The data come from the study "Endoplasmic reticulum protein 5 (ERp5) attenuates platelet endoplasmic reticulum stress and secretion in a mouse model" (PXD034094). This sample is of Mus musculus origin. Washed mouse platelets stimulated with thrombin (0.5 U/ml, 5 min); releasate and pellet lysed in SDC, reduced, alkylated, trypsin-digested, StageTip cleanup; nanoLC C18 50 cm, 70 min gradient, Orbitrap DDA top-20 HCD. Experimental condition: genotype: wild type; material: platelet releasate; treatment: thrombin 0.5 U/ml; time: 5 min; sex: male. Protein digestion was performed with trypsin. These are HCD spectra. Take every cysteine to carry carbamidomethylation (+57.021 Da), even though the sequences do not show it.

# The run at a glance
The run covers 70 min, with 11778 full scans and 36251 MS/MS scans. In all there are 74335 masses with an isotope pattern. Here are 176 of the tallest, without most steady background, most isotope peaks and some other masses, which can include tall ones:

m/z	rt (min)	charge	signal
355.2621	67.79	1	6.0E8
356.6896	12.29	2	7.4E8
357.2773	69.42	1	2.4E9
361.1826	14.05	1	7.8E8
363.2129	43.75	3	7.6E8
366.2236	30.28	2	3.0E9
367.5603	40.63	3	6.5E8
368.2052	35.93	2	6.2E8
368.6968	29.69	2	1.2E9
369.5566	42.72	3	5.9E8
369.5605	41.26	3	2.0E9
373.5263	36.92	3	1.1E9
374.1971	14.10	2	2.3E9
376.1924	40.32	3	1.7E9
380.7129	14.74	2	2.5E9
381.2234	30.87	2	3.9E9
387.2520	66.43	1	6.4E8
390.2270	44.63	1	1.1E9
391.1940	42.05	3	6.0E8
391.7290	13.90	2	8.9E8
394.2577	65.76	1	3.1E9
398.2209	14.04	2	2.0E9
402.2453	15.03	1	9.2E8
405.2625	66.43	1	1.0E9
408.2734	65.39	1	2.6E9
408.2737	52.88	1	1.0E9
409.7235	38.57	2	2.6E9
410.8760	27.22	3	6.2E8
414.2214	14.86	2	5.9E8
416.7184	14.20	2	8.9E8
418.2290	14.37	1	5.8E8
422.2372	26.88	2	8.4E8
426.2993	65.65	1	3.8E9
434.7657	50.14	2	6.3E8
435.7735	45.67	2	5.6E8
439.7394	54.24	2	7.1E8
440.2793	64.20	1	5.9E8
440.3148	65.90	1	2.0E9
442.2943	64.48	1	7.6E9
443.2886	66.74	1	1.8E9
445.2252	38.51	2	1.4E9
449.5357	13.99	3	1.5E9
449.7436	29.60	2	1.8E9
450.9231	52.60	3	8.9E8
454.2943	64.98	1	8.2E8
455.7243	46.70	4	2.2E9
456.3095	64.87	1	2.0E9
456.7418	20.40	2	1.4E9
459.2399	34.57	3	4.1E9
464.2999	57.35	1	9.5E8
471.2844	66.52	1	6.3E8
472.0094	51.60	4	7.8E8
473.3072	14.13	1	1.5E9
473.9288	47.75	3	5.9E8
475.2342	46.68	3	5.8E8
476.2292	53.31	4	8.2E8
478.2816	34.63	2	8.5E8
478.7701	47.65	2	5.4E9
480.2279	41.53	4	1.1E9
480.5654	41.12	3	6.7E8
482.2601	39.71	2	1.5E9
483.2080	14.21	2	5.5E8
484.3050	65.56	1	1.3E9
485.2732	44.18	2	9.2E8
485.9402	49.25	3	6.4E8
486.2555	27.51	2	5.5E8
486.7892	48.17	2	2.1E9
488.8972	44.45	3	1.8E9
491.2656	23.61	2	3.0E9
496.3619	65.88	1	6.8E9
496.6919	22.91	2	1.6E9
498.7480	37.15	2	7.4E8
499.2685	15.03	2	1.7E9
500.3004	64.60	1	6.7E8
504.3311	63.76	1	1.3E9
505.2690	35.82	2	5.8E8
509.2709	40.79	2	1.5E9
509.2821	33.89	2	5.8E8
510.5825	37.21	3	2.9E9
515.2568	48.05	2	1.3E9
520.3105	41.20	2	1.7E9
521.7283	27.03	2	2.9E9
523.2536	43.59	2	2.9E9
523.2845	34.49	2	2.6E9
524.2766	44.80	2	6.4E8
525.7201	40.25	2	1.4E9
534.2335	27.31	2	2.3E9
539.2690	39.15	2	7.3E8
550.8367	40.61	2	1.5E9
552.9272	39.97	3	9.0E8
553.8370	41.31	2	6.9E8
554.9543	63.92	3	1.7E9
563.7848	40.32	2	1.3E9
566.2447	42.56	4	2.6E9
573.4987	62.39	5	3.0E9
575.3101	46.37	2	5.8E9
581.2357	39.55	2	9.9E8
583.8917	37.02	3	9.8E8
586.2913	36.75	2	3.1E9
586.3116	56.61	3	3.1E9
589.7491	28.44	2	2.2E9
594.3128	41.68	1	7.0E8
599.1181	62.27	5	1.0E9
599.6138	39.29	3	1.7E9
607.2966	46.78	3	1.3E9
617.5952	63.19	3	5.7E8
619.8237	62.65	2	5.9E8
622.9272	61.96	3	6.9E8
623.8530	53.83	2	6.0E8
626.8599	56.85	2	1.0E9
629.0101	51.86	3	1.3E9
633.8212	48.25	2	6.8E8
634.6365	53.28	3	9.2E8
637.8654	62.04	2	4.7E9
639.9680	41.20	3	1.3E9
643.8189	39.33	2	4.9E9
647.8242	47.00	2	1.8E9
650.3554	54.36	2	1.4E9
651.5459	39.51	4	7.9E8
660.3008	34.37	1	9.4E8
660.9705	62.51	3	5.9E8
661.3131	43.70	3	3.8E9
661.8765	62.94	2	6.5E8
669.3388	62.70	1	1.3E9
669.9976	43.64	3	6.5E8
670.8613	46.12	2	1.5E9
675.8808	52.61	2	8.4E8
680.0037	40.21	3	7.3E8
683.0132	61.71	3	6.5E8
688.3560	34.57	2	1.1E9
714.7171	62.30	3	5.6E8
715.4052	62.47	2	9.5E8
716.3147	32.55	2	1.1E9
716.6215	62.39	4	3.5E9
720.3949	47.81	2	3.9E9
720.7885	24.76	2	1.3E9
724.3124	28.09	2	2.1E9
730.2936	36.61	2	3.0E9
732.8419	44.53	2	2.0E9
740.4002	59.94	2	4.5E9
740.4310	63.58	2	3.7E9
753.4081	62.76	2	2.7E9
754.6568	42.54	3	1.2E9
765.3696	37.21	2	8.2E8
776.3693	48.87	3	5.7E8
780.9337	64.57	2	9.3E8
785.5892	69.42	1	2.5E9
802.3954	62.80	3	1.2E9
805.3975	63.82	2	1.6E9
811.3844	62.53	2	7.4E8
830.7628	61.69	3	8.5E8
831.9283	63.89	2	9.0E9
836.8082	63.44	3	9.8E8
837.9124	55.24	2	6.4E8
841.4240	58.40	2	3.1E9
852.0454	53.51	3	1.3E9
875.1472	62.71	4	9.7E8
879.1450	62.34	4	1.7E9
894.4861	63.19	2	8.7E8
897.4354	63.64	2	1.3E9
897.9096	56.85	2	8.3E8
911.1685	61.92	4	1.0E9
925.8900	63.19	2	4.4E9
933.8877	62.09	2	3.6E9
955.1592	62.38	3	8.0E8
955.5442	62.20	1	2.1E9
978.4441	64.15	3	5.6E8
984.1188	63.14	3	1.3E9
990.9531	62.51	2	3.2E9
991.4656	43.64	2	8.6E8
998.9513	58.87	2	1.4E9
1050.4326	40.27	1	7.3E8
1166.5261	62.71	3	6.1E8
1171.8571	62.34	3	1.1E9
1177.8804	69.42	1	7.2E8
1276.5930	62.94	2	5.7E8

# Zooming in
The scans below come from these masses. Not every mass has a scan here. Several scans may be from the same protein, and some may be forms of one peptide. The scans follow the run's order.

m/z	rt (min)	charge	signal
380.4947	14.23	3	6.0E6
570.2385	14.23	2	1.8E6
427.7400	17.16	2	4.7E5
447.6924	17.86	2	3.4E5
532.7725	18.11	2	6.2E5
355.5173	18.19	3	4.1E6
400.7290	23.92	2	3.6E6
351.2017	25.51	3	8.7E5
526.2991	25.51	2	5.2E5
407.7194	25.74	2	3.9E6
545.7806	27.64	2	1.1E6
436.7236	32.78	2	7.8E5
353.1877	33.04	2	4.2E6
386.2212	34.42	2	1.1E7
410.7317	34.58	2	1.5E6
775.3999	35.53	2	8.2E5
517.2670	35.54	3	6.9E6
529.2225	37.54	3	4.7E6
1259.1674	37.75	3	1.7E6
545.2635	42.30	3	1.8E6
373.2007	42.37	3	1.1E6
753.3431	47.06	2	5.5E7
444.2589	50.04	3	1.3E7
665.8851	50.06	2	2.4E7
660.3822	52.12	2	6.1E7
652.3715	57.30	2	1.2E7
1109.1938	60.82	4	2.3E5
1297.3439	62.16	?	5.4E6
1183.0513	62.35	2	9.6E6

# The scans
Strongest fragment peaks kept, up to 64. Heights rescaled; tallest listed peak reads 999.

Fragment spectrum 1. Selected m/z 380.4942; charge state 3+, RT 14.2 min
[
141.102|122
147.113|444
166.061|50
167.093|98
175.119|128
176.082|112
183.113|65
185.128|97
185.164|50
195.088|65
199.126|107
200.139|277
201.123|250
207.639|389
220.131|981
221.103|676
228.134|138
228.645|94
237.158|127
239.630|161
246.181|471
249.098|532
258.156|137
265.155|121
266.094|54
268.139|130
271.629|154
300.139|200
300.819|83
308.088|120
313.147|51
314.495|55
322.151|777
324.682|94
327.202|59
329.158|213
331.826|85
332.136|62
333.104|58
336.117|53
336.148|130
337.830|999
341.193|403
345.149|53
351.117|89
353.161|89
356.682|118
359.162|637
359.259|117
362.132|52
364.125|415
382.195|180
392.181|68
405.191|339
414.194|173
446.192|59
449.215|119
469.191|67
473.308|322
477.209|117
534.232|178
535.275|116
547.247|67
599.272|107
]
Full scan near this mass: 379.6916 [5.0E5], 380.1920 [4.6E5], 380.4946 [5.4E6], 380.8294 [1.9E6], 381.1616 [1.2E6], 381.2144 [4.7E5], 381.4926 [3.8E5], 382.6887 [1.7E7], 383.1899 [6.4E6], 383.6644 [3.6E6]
Interpreted peaks: y2+ = 322.151, a2+ = 221.103, precursor-CH4SO+++ = 359.162, b2+ = 249.098, b3+ = 364.125, y3-CH4SO+ = 405.191, y5-CH4SO++ = 300.139, b5+ = 534.232, y7-CH4SO++ = 414.194, y2-CH4SO+ = 258.156, b6++ = 336.148, y1+ = 175.119, a4+ = 449.215, b4+ = 477.209, y5-CH4SO+ = 599.272, y3+ = 469.191, y5++ = 332.136, y7++ = 446.192
Assignment: (-17.03)-QHDLGHM(+15.99)M(+15.99)R - confident
Protein: Fibronectin (Fn1, P11276)

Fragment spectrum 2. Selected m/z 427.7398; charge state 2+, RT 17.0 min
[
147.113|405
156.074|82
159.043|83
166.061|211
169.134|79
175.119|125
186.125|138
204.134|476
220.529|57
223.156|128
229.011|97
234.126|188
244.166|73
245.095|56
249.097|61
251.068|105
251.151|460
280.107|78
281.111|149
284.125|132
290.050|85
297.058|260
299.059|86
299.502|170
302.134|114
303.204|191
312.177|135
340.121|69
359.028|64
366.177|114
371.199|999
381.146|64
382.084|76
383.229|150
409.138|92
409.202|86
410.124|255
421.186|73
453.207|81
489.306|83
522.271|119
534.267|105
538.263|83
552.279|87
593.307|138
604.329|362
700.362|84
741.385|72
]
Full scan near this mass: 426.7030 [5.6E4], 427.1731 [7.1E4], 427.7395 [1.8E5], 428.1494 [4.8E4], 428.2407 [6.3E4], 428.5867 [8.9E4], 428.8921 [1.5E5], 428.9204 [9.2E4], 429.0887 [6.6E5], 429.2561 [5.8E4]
Interpreted peaks: y7++ = 371.199, y2+ = 204.134, b2+ = 251.151, y1+ = 147.113, y6+ = 604.329, y3+ = 303.204, y2-H2O+ = 186.125, int(DSV-H2O) = 284.125, a2+ = 223.156, int(DSV) = 302.134, b3+ = 366.177, b5-H2O+ = 534.267, b5+ = 552.279, y5+ = 489.306, b4+ = 453.207, y7+ = 741.385
Assignment: LHDSVVGK - confident
Protein: Transcobalamin-2 (Tcn2, O88968)

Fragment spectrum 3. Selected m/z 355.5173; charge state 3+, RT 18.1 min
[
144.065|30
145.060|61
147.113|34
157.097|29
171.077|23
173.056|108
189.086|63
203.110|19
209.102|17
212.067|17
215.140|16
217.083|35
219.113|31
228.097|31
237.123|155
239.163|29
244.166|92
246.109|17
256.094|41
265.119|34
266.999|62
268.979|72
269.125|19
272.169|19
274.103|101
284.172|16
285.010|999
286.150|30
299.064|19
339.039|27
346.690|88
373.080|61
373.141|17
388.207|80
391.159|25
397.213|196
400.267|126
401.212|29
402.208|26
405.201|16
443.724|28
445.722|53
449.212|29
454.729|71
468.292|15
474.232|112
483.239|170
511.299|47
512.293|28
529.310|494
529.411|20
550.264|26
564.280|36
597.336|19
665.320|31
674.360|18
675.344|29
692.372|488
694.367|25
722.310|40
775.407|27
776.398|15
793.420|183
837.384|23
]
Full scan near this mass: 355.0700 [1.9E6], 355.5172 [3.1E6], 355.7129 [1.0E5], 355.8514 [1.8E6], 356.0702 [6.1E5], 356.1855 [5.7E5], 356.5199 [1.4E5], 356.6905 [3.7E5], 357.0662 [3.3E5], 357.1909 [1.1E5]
Interpreted peaks: y4+ = 529.310, y5+ = 692.372, y6++ = 397.213, y6+ = 793.420, y8++ = 483.239, int(TY-CO) = 237.123, y3+ = 400.267, y8-H2O++ = 474.232, int(GD) = 173.056, int(GDT) = 274.103, y2+ = 244.166, y5++ = 346.690, y6-H2O++ = 388.207, y7++ = 454.729, int(DT-CO) = 189.086, int(GD-CO) = 145.060, y7-H2O++ = 445.722, y4-H2O+ = 511.299, int(GDT-H2O) = 256.094, int(DT) = 217.083, int(TY) = 265.119, y1+ = 147.113, int(ER) = 286.150, y5-NH3+ = 675.344, int(YER) = 449.212, b2+ = 157.097, y6-H2O+ = 775.407, int(TYER) = 550.264, y5-H2O+ = 674.360, y6-NH3+ = 776.398
Assignment: VGDTYERPK - confident
Protein: Fibronectin (Fn1, P11276)

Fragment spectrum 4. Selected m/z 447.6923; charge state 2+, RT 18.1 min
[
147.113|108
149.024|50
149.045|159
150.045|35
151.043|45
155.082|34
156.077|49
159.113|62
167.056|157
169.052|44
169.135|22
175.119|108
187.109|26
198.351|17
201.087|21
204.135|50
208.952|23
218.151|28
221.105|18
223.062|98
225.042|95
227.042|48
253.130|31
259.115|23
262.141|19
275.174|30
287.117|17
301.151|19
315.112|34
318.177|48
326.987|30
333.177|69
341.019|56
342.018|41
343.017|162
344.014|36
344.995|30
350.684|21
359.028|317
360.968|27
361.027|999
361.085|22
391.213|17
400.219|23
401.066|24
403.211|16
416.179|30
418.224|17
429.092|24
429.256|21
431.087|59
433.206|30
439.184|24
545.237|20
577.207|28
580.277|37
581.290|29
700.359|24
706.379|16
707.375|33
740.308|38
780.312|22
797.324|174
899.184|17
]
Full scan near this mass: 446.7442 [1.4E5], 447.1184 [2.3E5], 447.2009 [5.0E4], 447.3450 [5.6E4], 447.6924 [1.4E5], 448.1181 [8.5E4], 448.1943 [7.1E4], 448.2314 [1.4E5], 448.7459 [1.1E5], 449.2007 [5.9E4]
Interpreted peaks: y7+ = 797.324, y1+ = 147.113, y2+ = 204.135, y3+ = 318.177, y6+ = 740.308, y5+ = 580.277, b3+ = 315.112, b2+ = 155.082, y4-NH3+ = 416.179, y4+ = 433.206, b5+ = 577.207, y2-NH3+ = 187.109, precursor-NH3++ = 439.184, y3-NH3+ = 301.151, a3+ = 287.117
Assignment: PGCFDNGK - confident
Protein: Fibronectin (Fn1, P11276)

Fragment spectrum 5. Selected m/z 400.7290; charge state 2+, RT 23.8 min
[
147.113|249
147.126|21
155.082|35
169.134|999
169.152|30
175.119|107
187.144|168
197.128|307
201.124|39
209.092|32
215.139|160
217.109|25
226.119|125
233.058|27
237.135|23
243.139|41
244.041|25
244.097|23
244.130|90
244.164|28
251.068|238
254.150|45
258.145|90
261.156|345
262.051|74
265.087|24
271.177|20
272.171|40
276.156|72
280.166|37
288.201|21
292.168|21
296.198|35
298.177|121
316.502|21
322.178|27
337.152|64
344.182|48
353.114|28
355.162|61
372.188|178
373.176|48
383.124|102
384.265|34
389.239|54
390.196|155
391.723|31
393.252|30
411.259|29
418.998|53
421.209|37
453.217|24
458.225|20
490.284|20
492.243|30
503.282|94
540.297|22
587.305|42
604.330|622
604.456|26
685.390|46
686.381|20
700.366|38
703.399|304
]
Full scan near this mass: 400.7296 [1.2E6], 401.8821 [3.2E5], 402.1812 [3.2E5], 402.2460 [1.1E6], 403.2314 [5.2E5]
Interpreted peaks: a2+ = 169.134, y5+ = 604.330, y2+ = 261.156, b2+ = 197.128, y6+ = 703.399, y1+ = 147.113, y3-H2O+ = 372.188, int(TI-CO) = 187.144, int(TI) = 215.139, y3+ = 390.196, b3+ = 298.177, y4+ = 503.282, y2-NH3+ = 244.130, int(TIE) = 344.182, y3-NH3+ = 373.176, y6-H2O+ = 685.390, y5-NH3+ = 587.305, y4-H2O++ = 243.139, int(VT) = 201.124, b3-H2O+ = 280.166, precursor-H2O++ = 391.723, b4-H2O+ = 393.252, b4+ = 411.259, b5+ = 540.297, int(TIEN) = 458.225
Assignment: PVTIENK - confident
Protein: Immunoglobulin heavy constant mu (Ighm, P01872)

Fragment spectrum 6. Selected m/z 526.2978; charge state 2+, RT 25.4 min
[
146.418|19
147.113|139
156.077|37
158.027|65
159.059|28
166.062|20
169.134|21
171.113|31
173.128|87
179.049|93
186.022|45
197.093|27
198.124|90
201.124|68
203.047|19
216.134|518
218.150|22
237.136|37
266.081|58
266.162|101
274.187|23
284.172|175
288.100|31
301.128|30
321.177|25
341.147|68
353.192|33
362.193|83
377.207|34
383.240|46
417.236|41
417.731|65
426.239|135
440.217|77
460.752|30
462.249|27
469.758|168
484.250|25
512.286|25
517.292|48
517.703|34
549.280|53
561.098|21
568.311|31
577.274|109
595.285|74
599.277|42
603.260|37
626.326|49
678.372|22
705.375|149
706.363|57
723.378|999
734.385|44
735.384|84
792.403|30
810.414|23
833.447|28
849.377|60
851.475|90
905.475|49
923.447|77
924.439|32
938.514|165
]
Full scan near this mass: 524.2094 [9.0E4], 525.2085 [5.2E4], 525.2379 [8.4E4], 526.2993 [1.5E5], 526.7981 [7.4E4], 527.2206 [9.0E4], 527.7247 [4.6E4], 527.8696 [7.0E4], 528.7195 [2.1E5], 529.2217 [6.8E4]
Interpreted peaks: y6+ = 723.378, int(SK) = 216.134, y2+ = 284.172, y8++ = 469.758, y8+ = 938.514, y6-H2O+ = 705.375, y1+ = 147.113, y7++ = 426.239, int(PNEVH) = 577.274, y2-H2O+ = 266.162, int(SK-H2O) = 198.124, y7+ = 851.475, a2+ = 173.128, y6++ = 362.193, int(PNEV) = 440.217, b2+ = 201.124, int(PNE) = 341.147, y7-NH3++ = 417.731, b8+ = 905.475, y5+ = 626.326, precursor-H2O++ = 517.292, y3+ = 383.240, y7-H2O++ = 417.236, int(VH) = 237.136, y6-H2O++ = 353.192, y8-H2O++ = 460.752, y4+ = 512.286
Assignment: ISKPNEVHK - confident
Protein: Immunoglobulin heavy constant mu (Ighm, P01872)

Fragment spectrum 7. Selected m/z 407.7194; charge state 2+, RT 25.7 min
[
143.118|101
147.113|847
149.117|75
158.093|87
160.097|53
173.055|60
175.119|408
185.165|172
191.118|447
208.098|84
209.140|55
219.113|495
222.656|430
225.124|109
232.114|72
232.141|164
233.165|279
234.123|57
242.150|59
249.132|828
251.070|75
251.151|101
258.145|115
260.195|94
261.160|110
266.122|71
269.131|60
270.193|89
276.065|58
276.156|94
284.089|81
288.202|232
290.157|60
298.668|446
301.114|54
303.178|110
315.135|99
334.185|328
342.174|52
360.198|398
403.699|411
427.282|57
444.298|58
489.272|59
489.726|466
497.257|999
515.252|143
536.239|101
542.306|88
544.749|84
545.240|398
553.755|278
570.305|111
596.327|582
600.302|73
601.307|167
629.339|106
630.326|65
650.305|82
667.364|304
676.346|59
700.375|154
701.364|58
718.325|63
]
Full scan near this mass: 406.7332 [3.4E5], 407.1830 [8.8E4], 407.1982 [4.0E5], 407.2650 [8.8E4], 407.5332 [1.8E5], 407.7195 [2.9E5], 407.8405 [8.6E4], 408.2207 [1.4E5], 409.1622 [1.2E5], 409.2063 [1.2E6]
Interpreted peaks: y4+ = 497.257, y4++ = 249.132, y5+ = 596.327, b2+ = 219.113, a2+ = 191.118, y5++ = 298.668, y1+ = 175.119, y3+ = 360.198, y6++ = 334.185, y6+ = 667.364, y2+ = 232.141, y1-NH3+ = 158.093, int(HQ) = 266.122, y5-NH3++ = 290.157
Assignment: FAVHQGR - confident
Protein: Fibronectin (Fn1, P11276)

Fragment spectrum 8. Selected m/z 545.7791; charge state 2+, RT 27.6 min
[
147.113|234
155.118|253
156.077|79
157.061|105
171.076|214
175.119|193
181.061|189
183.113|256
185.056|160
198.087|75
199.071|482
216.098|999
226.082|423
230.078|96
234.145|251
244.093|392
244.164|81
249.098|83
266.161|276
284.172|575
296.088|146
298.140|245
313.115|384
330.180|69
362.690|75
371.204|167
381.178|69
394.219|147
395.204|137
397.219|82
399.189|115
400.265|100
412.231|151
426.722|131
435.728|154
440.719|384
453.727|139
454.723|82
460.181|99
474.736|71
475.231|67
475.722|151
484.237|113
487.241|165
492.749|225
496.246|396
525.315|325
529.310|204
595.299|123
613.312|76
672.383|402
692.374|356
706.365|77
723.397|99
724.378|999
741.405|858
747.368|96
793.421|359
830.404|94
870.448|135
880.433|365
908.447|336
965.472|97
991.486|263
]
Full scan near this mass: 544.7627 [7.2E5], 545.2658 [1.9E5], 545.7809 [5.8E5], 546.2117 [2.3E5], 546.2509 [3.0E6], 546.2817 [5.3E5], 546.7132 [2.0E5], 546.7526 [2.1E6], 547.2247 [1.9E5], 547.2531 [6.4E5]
Interpreted peaks: none made
Assignment: unidentified

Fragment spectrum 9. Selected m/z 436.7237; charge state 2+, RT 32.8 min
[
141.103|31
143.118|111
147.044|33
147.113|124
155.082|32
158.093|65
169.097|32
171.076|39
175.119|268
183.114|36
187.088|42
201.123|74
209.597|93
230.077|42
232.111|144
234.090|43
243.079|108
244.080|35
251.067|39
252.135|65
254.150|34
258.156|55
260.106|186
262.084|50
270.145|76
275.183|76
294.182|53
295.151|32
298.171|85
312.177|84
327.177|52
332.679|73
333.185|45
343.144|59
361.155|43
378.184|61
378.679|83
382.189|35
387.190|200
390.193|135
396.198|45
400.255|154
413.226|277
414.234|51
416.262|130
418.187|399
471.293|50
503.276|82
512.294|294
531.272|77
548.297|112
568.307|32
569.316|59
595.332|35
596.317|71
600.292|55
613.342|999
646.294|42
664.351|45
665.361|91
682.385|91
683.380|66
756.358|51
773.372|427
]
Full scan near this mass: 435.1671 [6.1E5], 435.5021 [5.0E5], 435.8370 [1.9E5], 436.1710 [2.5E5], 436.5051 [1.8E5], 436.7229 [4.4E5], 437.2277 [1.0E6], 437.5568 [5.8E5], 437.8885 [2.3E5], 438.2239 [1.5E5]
Interpreted peaks: y5+ = 613.342, y6+ = 773.372, y4+ = 512.294, y3+ = 413.226, y1+ = 175.119, y6++ = 387.190, b2+ = 260.106, a2+ = 232.111, y5-H2O++ = 298.171, y2+ = 312.177, y6-NH3++ = 378.679, int(TV) = 201.123, y5-NH3+ = 596.317, y1-NH3+ = 158.093, y6-H2O++ = 378.184, b3-H2O+ = 343.144, int(CT) = 262.084, y3-NH3+ = 396.198, int(CT-CO) = 234.090, b3+ = 361.155, int(TV-H2O) = 183.114, y5-H2O+ = 595.332, y2-NH3+ = 295.151
Assignment: VCTVTHR - confident
Protein: Immunoglobulin heavy constant mu (Ighm, P01872)

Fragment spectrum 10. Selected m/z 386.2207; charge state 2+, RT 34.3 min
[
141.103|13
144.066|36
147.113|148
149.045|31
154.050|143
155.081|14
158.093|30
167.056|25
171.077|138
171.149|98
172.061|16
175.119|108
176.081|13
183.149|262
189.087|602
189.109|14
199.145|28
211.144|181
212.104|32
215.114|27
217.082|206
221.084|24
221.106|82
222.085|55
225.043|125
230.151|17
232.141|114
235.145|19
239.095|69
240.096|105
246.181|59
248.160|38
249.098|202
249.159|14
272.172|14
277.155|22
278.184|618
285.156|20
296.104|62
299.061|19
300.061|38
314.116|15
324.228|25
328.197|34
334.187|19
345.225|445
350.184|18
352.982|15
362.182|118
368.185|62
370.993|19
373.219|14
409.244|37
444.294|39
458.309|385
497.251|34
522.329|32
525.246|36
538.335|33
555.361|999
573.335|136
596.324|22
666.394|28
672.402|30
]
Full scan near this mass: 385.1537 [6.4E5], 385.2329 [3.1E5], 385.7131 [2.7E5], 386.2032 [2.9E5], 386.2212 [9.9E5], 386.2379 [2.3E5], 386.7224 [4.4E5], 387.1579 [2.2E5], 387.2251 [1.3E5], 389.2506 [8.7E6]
Interpreted peaks: y5+ = 555.361, y5++ = 278.184, a2+ = 189.087, y3+ = 345.225, y4+ = 458.309, int(PL-CO) = 183.149, b2+ = 217.082, int(PL) = 211.144, y2+ = 232.141, y1+ = 175.119, y3-NH3+ = 328.197, y5-NH3+ = 538.335, y1-NH3+ = 158.093, y6-H2O+ = 666.394, y2-NH3+ = 215.114, int(PLI) = 324.228
Assignment: SEPLIGR - fairly confident
Protein: Fibronectin (Fn1, P11276)

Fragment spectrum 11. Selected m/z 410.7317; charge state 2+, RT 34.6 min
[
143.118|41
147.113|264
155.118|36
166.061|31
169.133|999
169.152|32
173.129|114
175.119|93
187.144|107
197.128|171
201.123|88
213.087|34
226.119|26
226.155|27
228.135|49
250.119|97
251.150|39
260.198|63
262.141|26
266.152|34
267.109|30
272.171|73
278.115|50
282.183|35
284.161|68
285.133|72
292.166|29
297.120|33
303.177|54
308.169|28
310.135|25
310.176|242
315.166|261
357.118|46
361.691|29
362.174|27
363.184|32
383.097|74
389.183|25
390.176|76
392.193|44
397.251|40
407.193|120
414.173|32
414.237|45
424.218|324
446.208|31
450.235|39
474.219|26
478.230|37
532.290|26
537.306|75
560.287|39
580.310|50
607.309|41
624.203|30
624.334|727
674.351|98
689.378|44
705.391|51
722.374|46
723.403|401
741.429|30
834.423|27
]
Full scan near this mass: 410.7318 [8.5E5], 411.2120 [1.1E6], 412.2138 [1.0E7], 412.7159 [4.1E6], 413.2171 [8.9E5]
Interpreted peaks: a2+ = 169.133, y5+ = 624.334, y6+ = 723.403, y3+ = 424.218, y1+ = 147.113, int(SIN) = 315.166, y2+ = 310.176, b2+ = 197.128, y3-NH3+ = 407.193, int(SI-CO) = 173.129, b6+ = 674.351, int(NY-CO) = 250.119, int(SI) = 201.123, y4+ = 537.306, b3+ = 284.161, y6-H2O+ = 705.391, int(NY) = 278.115, int(IN) = 228.135, int(VSIN) = 414.237, y5-NH3+ = 607.309, int(SINY) = 478.230, b3-H2O+ = 266.152, y2-H2O+ = 292.166
Assignment: PVSINYK - confident
Protein: Fibronectin (Fn1, P11276)

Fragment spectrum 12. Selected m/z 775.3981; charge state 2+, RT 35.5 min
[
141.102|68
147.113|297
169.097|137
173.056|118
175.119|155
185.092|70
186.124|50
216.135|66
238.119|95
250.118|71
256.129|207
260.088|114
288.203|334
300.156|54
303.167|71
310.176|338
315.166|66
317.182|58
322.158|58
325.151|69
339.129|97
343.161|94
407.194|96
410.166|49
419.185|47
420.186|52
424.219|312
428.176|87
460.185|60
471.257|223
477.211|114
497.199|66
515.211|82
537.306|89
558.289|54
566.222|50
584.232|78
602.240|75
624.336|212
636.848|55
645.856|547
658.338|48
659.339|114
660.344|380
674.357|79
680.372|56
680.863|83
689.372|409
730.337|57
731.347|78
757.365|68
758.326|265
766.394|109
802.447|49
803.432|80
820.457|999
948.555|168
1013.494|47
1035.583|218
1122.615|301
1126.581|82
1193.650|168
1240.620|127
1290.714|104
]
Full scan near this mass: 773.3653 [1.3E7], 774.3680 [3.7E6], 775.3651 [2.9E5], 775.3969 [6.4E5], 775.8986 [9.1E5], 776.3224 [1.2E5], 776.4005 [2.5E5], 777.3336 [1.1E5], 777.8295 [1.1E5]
Relative to scan 11, the neutral mass is about 729.33 Da heavier. The peaks in common include scan 11's y1+, y2+, y3+, y4+ and y5+. Shifted by that mass: scan 11's b3+ to 1013.494 (b11+ here).
Interpreted peaks: y7+ = 820.457, y12++ = 645.856, y13++ = 689.372, y2+ = 310.176, y3+ = 424.219, y10+ = 1122.615, y1+ = 147.113, int(PASSK) = 471.257, y9+ = 1035.583, y5+ = 624.336, int(SPA) = 256.129, y8+ = 948.555, y11+ = 1193.650, int(PA) = 169.097, b13+ = 1240.620, b2+ = 173.056, b3+ = 260.088, precursor-H2O++ = 766.394, y12+ = 1290.714, b4-H2O+ = 339.129, y3-NH3+ = 407.194, int(SPA-H2O) = 238.119, int(SPAS) = 343.161, y4+ = 537.306, b5+ = 428.176, y13-NH3++ = 680.863, b12+ = 1126.581, b6+ = 515.211, y7-NH3+ = 803.432, b7-H2O+ = 584.232, b7+ = 602.240, int(SSK) = 303.167, int(SP) = 185.092, int(PA-CO) = 141.102, b6-H2O+ = 497.199, int(SK) = 216.135, int(SIN) = 315.166, b8+ = 730.337, y13-H2O++ = 680.372, y12-H2O++ = 636.848, b5-H2O+ = 410.166, y7-H2O+ = 802.447, b11+ = 1013.494
Assignment: GDSPASSKPVSINYK - confident
Protein: Fibronectin (Fn1, P11276)

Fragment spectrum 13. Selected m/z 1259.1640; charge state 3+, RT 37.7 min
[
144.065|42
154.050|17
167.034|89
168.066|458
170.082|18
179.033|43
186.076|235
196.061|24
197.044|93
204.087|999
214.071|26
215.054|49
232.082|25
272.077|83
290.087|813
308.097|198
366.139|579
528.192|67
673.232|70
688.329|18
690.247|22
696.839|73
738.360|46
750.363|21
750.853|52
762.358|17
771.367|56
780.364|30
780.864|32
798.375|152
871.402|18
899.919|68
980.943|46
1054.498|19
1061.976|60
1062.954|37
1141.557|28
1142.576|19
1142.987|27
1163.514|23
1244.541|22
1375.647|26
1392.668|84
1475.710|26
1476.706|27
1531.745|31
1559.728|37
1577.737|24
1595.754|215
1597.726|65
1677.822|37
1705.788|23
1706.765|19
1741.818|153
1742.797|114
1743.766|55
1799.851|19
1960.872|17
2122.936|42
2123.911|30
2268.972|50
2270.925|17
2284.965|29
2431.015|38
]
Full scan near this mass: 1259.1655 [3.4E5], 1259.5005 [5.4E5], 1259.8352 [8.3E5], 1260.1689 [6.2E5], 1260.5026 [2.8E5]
Interpreted peaks: none made
Assignment: no peptide assigned

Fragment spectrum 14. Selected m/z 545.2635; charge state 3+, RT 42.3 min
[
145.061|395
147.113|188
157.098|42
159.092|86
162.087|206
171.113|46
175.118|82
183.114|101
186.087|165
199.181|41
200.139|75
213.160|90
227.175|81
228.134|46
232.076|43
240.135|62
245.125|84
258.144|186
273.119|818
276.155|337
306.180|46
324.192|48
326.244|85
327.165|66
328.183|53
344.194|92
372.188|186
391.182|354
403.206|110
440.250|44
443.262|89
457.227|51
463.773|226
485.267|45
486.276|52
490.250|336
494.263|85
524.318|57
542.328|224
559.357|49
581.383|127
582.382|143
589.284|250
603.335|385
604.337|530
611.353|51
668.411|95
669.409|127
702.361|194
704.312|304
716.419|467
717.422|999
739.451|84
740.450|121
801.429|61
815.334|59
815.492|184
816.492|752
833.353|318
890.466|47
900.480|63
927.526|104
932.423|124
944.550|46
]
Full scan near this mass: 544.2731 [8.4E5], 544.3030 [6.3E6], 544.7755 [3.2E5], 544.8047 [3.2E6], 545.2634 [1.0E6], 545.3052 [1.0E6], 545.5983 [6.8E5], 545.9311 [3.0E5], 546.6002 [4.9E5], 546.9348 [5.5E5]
Interpreted peaks: y6+ = 833.353, y5+ = 704.312, y4+ = 589.284, b6+ = 542.328, b7+ = 702.361, y7+ = 932.423, y3+ = 403.206, b5+ = 443.262, imm(W) = 159.092, y1+ = 175.118, b8+ = 801.429, b6-H2O+ = 524.318, b9-NH3++ = 457.227
Assignment: KGVASVCVEDWNNR - confident
Protein: Immunoglobulin heavy constant mu (Ighm, P01872)

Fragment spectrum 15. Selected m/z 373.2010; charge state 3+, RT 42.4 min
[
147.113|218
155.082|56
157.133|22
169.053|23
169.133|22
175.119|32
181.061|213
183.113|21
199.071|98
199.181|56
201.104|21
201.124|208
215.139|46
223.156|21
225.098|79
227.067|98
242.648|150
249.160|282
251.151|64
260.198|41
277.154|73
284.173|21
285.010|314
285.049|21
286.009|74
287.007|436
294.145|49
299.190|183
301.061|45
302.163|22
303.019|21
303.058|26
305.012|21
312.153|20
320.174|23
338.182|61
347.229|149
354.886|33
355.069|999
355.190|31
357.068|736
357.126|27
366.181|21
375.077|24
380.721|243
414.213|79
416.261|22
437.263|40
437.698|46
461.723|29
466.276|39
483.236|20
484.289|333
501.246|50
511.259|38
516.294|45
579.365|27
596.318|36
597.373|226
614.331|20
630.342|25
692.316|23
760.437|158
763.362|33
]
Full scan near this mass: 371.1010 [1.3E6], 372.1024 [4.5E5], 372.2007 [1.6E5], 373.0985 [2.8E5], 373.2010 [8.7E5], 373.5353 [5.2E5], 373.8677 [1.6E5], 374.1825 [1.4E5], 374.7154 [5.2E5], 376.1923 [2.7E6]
Interpreted peaks: y4+ = 484.289, y6++ = 380.721, y5+ = 597.373, y1+ = 147.113, y5++ = 299.190, y6+ = 760.437, y4++ = 242.648, y3+ = 347.229, b2-H2O+ = 227.067, int(YLH) = 414.213, int(LHS) = 338.182, int(YLHS) = 501.246, y2+ = 260.198, y7++ = 437.263, y4-H2O+ = 466.276, y5-H2O+ = 579.365, int(LHS-H2O) = 320.174
Assignment: EDLYLHSLK - confident
Protein: Transcobalamin-2 (Tcn2, O88968)

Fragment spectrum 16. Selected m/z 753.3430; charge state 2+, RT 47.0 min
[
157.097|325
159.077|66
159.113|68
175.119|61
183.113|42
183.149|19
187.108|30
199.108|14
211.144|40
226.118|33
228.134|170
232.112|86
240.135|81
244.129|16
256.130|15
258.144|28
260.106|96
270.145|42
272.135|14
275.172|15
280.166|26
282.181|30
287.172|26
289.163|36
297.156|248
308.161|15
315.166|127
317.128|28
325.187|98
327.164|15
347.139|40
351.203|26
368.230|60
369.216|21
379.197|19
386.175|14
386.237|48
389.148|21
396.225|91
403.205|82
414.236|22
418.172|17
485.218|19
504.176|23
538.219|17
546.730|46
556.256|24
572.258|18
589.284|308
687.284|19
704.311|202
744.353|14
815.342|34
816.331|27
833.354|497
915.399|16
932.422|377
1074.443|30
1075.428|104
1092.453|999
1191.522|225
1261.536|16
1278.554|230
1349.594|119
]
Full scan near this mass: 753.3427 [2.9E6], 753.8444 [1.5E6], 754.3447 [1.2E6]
Against scan 14, the neutral mass is about 128.10 Da lighter. Recurring here: that scan's y1+, y3+, y4+, y5+, y6+ and y7+. Moved by the same mass: scan 14's b5+ to 315.166 (b4+ here), b6+ to 414.236 (b5+ here).
Interpreted peaks: y8+ = 1092.453, y6+ = 833.354, y7+ = 932.422, b2+ = 157.097, y4+ = 589.284, b4-H2O+ = 297.156, y10+ = 1278.554, y9+ = 1191.522, y5+ = 704.311, b3+ = 228.134, b4+ = 315.166, y11+ = 1349.594, y8-NH3+ = 1075.428, int(VC) = 260.106, b5-H2O+ = 396.225, int(VC-CO) = 232.112, y3+ = 403.205, int(VAS-H2O) = 240.135, int(SV-CO) = 159.113, int(AS) = 159.077, y1+ = 175.119, a5+ = 386.237, y8++ = 546.730, int(SVC) = 347.139, y2+ = 289.163, y6-H2O+ = 815.342, int(SV) = 187.108, y8-H2O+ = 1074.443, int(VAS) = 258.144, y6-NH3+ = 816.331, a4+ = 287.172, b6-H2O+ = 556.256, int(CVED) = 504.176, b5+ = 414.236, int(CVE) = 389.148, y5-NH3+ = 687.284, y4-NH3+ = 572.258, y8-NH3++ = 538.219, int(ASVC) = 418.172, y10-NH3+ = 1261.536, y7-NH3+ = 915.399, y2-NH3+ = 272.135, y3-NH3+ = 386.175
Assignment: GVASVCVEDWNNR - confident
Protein: Immunoglobulin heavy constant mu (Ighm, P01872)

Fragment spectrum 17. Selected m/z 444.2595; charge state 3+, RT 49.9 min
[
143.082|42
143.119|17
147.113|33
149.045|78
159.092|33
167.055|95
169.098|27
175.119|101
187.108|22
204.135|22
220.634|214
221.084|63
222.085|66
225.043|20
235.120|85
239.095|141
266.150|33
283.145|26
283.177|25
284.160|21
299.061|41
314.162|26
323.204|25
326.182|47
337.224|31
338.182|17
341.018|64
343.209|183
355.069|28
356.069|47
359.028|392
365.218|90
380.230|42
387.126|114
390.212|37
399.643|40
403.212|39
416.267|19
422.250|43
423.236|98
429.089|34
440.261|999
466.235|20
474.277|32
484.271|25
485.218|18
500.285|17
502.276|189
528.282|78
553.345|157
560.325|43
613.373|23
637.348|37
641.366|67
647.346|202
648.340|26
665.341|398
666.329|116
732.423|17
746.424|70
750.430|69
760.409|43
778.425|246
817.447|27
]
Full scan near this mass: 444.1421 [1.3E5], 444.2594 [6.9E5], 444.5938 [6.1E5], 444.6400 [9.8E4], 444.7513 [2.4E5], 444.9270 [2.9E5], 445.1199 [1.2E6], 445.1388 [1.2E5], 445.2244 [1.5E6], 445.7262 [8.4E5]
Interpreted peaks: y4+ = 440.261, b6+ = 665.341, b7+ = 778.425, y4++ = 220.634, b5+ = 502.276, y3+ = 343.209, y5+ = 553.345, y1+ = 175.119, y4-NH3+ = 423.236, int(PPAV) = 365.218, b2+ = 235.120, int(PPAVY) = 528.282, a7+ = 750.430, int(PPAVYL) = 641.366, y3-NH3+ = 326.182, b7-H2O+ = 760.409, y4-H2O+ = 422.250, b4+ = 403.212, a6+ = 637.348, int(PPA) = 266.150, int(PA) = 169.098, b3-H2O+ = 314.162, b5-H2O+ = 484.271
Assignment: HPPAVYLLPPAR - confident
Protein: Immunoglobulin heavy constant mu (Ighm, P01872)

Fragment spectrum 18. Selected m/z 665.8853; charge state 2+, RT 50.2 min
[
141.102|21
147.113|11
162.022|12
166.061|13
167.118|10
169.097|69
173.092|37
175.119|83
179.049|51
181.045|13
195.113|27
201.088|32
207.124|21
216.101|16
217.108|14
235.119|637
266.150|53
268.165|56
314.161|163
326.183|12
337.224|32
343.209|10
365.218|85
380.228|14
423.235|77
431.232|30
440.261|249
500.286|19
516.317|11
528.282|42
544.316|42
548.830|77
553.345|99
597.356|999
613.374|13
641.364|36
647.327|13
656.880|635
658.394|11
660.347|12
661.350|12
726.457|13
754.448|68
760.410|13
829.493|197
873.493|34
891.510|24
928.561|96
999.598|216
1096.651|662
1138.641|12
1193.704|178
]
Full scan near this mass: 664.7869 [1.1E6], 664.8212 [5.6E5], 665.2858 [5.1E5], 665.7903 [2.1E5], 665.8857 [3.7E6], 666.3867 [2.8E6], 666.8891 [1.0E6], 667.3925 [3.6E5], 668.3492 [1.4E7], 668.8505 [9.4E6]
Same neutral mass as scan 17, at another charge and at about the same time. Shared peaks include that scan's b2+, y1+, y3+, y4+ and y5+.
Interpreted peaks: y11++ = 597.356, y10+ = 1096.651, b2+ = 235.119, precursor-H2O++ = 656.880, y4+ = 440.261, y9+ = 999.598, y7+ = 829.493, y11+ = 1193.704, b3-H2O+ = 314.161, y5+ = 553.345, y8+ = 928.561, int(PPAV) = 365.218, y1+ = 175.119, y10++ = 548.830, y4-NH3+ = 423.235, int(PA) = 169.097, int(PAV) = 268.165, int(PPA) = 266.150, int(PAVYL) = 544.316, int(PPAVY) = 528.282, int(PPAVYL) = 641.364, b8-H2O+ = 873.493, int(PAVY) = 431.232, int(PP) = 195.113, b8+ = 891.510, a2+ = 207.124, int(PA-CO) = 141.102, b2-H2O+ = 217.108, b6-H2O+ = 647.327, b7-H2O+ = 760.410, b11-H2O+ = 1138.641, y3-NH3+ = 326.183, int(PP-CO) = 167.118, y3+ = 343.209
Assignment: HPPAVYLLPPAR - confident
Protein: Immunoglobulin heavy constant mu (Ighm, P01872)

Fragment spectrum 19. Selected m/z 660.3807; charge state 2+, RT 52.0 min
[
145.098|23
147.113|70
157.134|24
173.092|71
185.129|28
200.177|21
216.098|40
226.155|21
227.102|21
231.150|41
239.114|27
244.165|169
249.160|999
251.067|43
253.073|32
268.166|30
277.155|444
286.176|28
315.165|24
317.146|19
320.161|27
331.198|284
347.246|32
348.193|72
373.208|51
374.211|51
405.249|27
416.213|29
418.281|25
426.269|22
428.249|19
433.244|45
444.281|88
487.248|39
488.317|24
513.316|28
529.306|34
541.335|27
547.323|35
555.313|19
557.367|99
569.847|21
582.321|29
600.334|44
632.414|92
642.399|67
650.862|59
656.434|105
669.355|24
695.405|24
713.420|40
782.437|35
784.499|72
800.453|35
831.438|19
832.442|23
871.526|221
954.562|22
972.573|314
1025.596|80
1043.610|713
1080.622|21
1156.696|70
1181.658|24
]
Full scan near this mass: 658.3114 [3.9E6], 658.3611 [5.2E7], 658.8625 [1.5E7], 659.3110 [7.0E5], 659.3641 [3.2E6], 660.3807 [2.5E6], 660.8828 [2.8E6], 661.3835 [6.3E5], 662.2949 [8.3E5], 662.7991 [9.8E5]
Interpreted peaks: a2+ = 249.160, y10+ = 1043.610, b2+ = 277.155, y9+ = 972.573, y3+ = 331.198, y8+ = 871.526, y2+ = 244.165, y6+ = 656.434, y5+ = 557.367, y4+ = 444.281, y10-H2O+ = 1025.596, b3+ = 348.193, y7+ = 784.499, int(AT) = 173.092, y11+ = 1156.696, y1+ = 147.113, int(LATS) = 373.208, int(SQ) = 216.098, int(LAT-H2O) = 268.166, int(TSQV) = 416.213, int(LA) = 185.129, int(LAT) = 286.176, int(SQV) = 315.165, int(LA-CO) = 157.134, int(AT-CO) = 145.098, y9-H2O+ = 954.562, y4-H2O+ = 426.269, y11-H2O++ = 569.847, y2-H2O+ = 226.155, int(SQVL) = 428.249, int(TSQ) = 317.146
Assignment: YLATSQVLLSPK - confident
Protein: Immunoglobulin heavy constant mu (Ighm, P01872)

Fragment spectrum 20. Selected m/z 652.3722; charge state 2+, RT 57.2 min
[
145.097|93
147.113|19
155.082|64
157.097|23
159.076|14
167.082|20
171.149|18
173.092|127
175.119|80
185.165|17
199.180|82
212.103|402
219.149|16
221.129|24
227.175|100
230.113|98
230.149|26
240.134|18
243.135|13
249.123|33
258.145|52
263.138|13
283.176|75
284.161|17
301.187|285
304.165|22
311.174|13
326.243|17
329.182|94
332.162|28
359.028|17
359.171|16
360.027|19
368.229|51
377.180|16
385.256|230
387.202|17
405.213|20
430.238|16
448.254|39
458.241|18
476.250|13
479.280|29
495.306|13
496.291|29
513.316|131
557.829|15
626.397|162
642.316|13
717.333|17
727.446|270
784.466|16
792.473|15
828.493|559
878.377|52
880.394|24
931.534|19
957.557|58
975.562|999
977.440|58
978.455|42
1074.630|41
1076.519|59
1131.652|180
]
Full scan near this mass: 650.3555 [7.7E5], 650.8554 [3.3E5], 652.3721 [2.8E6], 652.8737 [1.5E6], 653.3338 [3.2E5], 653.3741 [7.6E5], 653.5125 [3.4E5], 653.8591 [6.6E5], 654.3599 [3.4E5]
Interpreted peaks: y8+ = 975.562, y7+ = 828.493, b3-H2O+ = 212.103, a4+ = 301.187, y6+ = 727.446, y3+ = 385.256, y10+ = 1131.652, y5+ = 626.397, y4+ = 513.316, b2+ = 173.092, b3+ = 230.113, b4+ = 329.182, a2+ = 145.097, y1+ = 175.119, b2-H2O+ = 155.082, y8-H2O+ = 957.557, int(TGV) = 258.145, y3-NH3+ = 368.229, y9+ = 1074.630, a5+ = 448.254, int(FT) = 249.123, y4-NH3+ = 496.291, y8-H2O++ = 479.280, int(FT-CO) = 221.129, int(GV) = 157.097, int(GVF) = 304.165, int(TGVF) = 405.213, b5-H2O+ = 458.241, int(TGV-H2O) = 240.134, int(TG) = 159.076, y4-H2O+ = 495.306, b4-H2O+ = 311.174, b5+ = 476.250
Assignment: ATGVFTTLQPLR - confident
Protein: Fibronectin (Fn1, P11276)

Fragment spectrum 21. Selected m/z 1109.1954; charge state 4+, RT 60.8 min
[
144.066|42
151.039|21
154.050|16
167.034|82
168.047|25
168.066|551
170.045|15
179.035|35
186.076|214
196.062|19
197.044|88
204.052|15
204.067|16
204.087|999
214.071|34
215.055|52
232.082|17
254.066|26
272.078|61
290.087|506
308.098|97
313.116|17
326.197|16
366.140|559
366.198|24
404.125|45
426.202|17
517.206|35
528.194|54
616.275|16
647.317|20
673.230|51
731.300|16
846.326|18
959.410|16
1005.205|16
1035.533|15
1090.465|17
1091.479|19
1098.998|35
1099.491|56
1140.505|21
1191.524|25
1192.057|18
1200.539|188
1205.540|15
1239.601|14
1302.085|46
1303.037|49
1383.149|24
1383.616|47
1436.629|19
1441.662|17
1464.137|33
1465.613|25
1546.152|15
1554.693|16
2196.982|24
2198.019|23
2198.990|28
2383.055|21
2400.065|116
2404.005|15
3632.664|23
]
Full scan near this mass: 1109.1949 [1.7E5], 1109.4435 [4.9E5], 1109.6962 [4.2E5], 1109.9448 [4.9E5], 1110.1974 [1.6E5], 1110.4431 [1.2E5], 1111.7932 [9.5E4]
Interpreted peaks: HexNAc oxonium = 204.087, HexHexNAc oxonium = 366.140, HexNAc-2H2O oxonium = 168.066, NeuGc-H2O oxonium = 290.087, HexNAc-H2O oxonium = 186.076, Y1++ = 1200.539, Y1+ = 2400.065, NeuGc oxonium = 308.098, Y0++ iso1 = 1099.491, Hex2HexNAc oxonium = 528.194, b3+ = 404.125, HexNAc fragment oxonium = 144.066, Y0++ = 1098.998, b4+ = 517.206, Y0+ = 2196.982, y5+ = 647.317, b12+ = 1436.629, b7+ = 846.326, b8+ = 959.410, b5+ = 616.275, b6+ = 731.300
Assignment: DQCIVDDITYNVN(+2236.76)DTFHK - fairly confident
Protein: Fibronectin (Fn1, P11276)

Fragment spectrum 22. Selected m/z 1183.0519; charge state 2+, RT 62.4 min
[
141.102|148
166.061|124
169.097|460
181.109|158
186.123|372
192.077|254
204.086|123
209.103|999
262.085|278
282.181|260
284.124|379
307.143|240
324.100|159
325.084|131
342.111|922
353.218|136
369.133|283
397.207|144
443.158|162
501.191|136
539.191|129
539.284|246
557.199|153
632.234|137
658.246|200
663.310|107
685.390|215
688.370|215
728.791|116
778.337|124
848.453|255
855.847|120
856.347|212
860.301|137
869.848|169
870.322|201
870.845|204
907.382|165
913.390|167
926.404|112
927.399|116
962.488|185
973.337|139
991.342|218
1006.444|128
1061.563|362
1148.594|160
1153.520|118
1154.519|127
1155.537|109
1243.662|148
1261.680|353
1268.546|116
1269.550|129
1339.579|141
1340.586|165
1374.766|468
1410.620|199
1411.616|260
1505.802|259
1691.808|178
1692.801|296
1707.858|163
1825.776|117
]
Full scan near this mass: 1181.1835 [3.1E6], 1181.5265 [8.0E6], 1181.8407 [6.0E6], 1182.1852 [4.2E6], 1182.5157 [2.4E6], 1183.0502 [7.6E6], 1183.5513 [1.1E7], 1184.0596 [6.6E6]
Interpreted peaks: y2+ = 342.111, b13+ = 1374.766, b10+ = 1061.563, b12+ = 1261.680, b14+ = 1505.802, b8+ = 848.453, y9+ = 991.342, int(PTLYNV) = 688.370, b7+ = 685.390, y6+ = 658.246, b9+ = 962.488, b16+ = 1707.858, y3+ = 443.158, b11+ = 1148.594, y2-H2O+ = 324.100, y5+ = 557.199, b12-H2O+ = 1243.662, y9-H2O+ = 973.337, y8+ = 860.301, y5-H2O+ = 539.191
Assignment: STGKPTLYNVSLIMSDTGGTCY - confident
Protein: Immunoglobulin heavy constant mu (Ighm, P01872)

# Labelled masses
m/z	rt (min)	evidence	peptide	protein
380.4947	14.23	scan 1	(-17.03)-QHDLGHM(+15.99)M(+15.99)R	Fn1
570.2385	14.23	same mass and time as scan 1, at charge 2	(-17.03)-QHDLGHM(+15.99)M(+15.99)R	Fn1
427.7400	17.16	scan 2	LHDSVVGK	Tcn2
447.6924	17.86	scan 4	PGCFDNGK	Fn1
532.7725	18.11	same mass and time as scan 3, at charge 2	VGDTYERPK	Fn1
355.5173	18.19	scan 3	VGDTYERPK	Fn1
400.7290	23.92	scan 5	PVTIENK	Ighm
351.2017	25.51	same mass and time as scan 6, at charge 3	ISKPNEVHK	Ighm
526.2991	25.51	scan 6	ISKPNEVHK	Ighm
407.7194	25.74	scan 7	FAVHQGR	Fn1
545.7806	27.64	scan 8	not assigned	-
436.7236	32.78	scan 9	VCTVTHR	Ighm
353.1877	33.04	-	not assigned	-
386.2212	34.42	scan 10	SEPLIGR	Fn1
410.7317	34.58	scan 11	PVSINYK	Fn1
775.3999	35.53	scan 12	GDSPASSKPVSINYK	Fn1
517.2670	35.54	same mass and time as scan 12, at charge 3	GDSPASSKPVSINYK	Fn1
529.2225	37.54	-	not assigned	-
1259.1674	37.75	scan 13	not assigned	-
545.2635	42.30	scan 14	KGVASVCVEDWNNR	Ighm
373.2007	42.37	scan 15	EDLYLHSLK	Tcn2
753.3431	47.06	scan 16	GVASVCVEDWNNR	Ighm
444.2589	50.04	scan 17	HPPAVYLLPPAR	Ighm
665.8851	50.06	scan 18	HPPAVYLLPPAR	Ighm
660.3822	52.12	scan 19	YLATSQVLLSPK	Ighm
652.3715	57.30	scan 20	ATGVFTTLQPLR	Fn1
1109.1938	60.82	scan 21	DQCIVDDITYNVN(+2236.76)DTFHK	Fn1
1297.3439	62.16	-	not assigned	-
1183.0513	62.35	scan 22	STGKPTLYNVSLIMSDTGGTCY	Ighm

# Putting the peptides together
- Scans 1, 3, 4, 7, 10, 11, 12, 20 and 21: 9 peptides of Fibronectin (Fn1, P11276). These scans cover residues 51-58, 109-117, 487-495, 516-533, 977-983, 1077-1088, 1615-1629 and 2072-2078 of its 2477 residues.
- Scans 2 and 15: 2 peptides of Transcobalamin-2 (Tcn2, O88968). These scans cover residues 69-77 and 171-178 of its 430 residues.
- Scans 5, 6, 9, 14, 16, 17, 18, 19 and 22: 8 peptides of Immunoglobulin heavy constant mu (Ighm, P01872). These scans cover residues 65-76, 164-170, 286-299, 303-309, 319-339 and 433-454 of its 454 residues.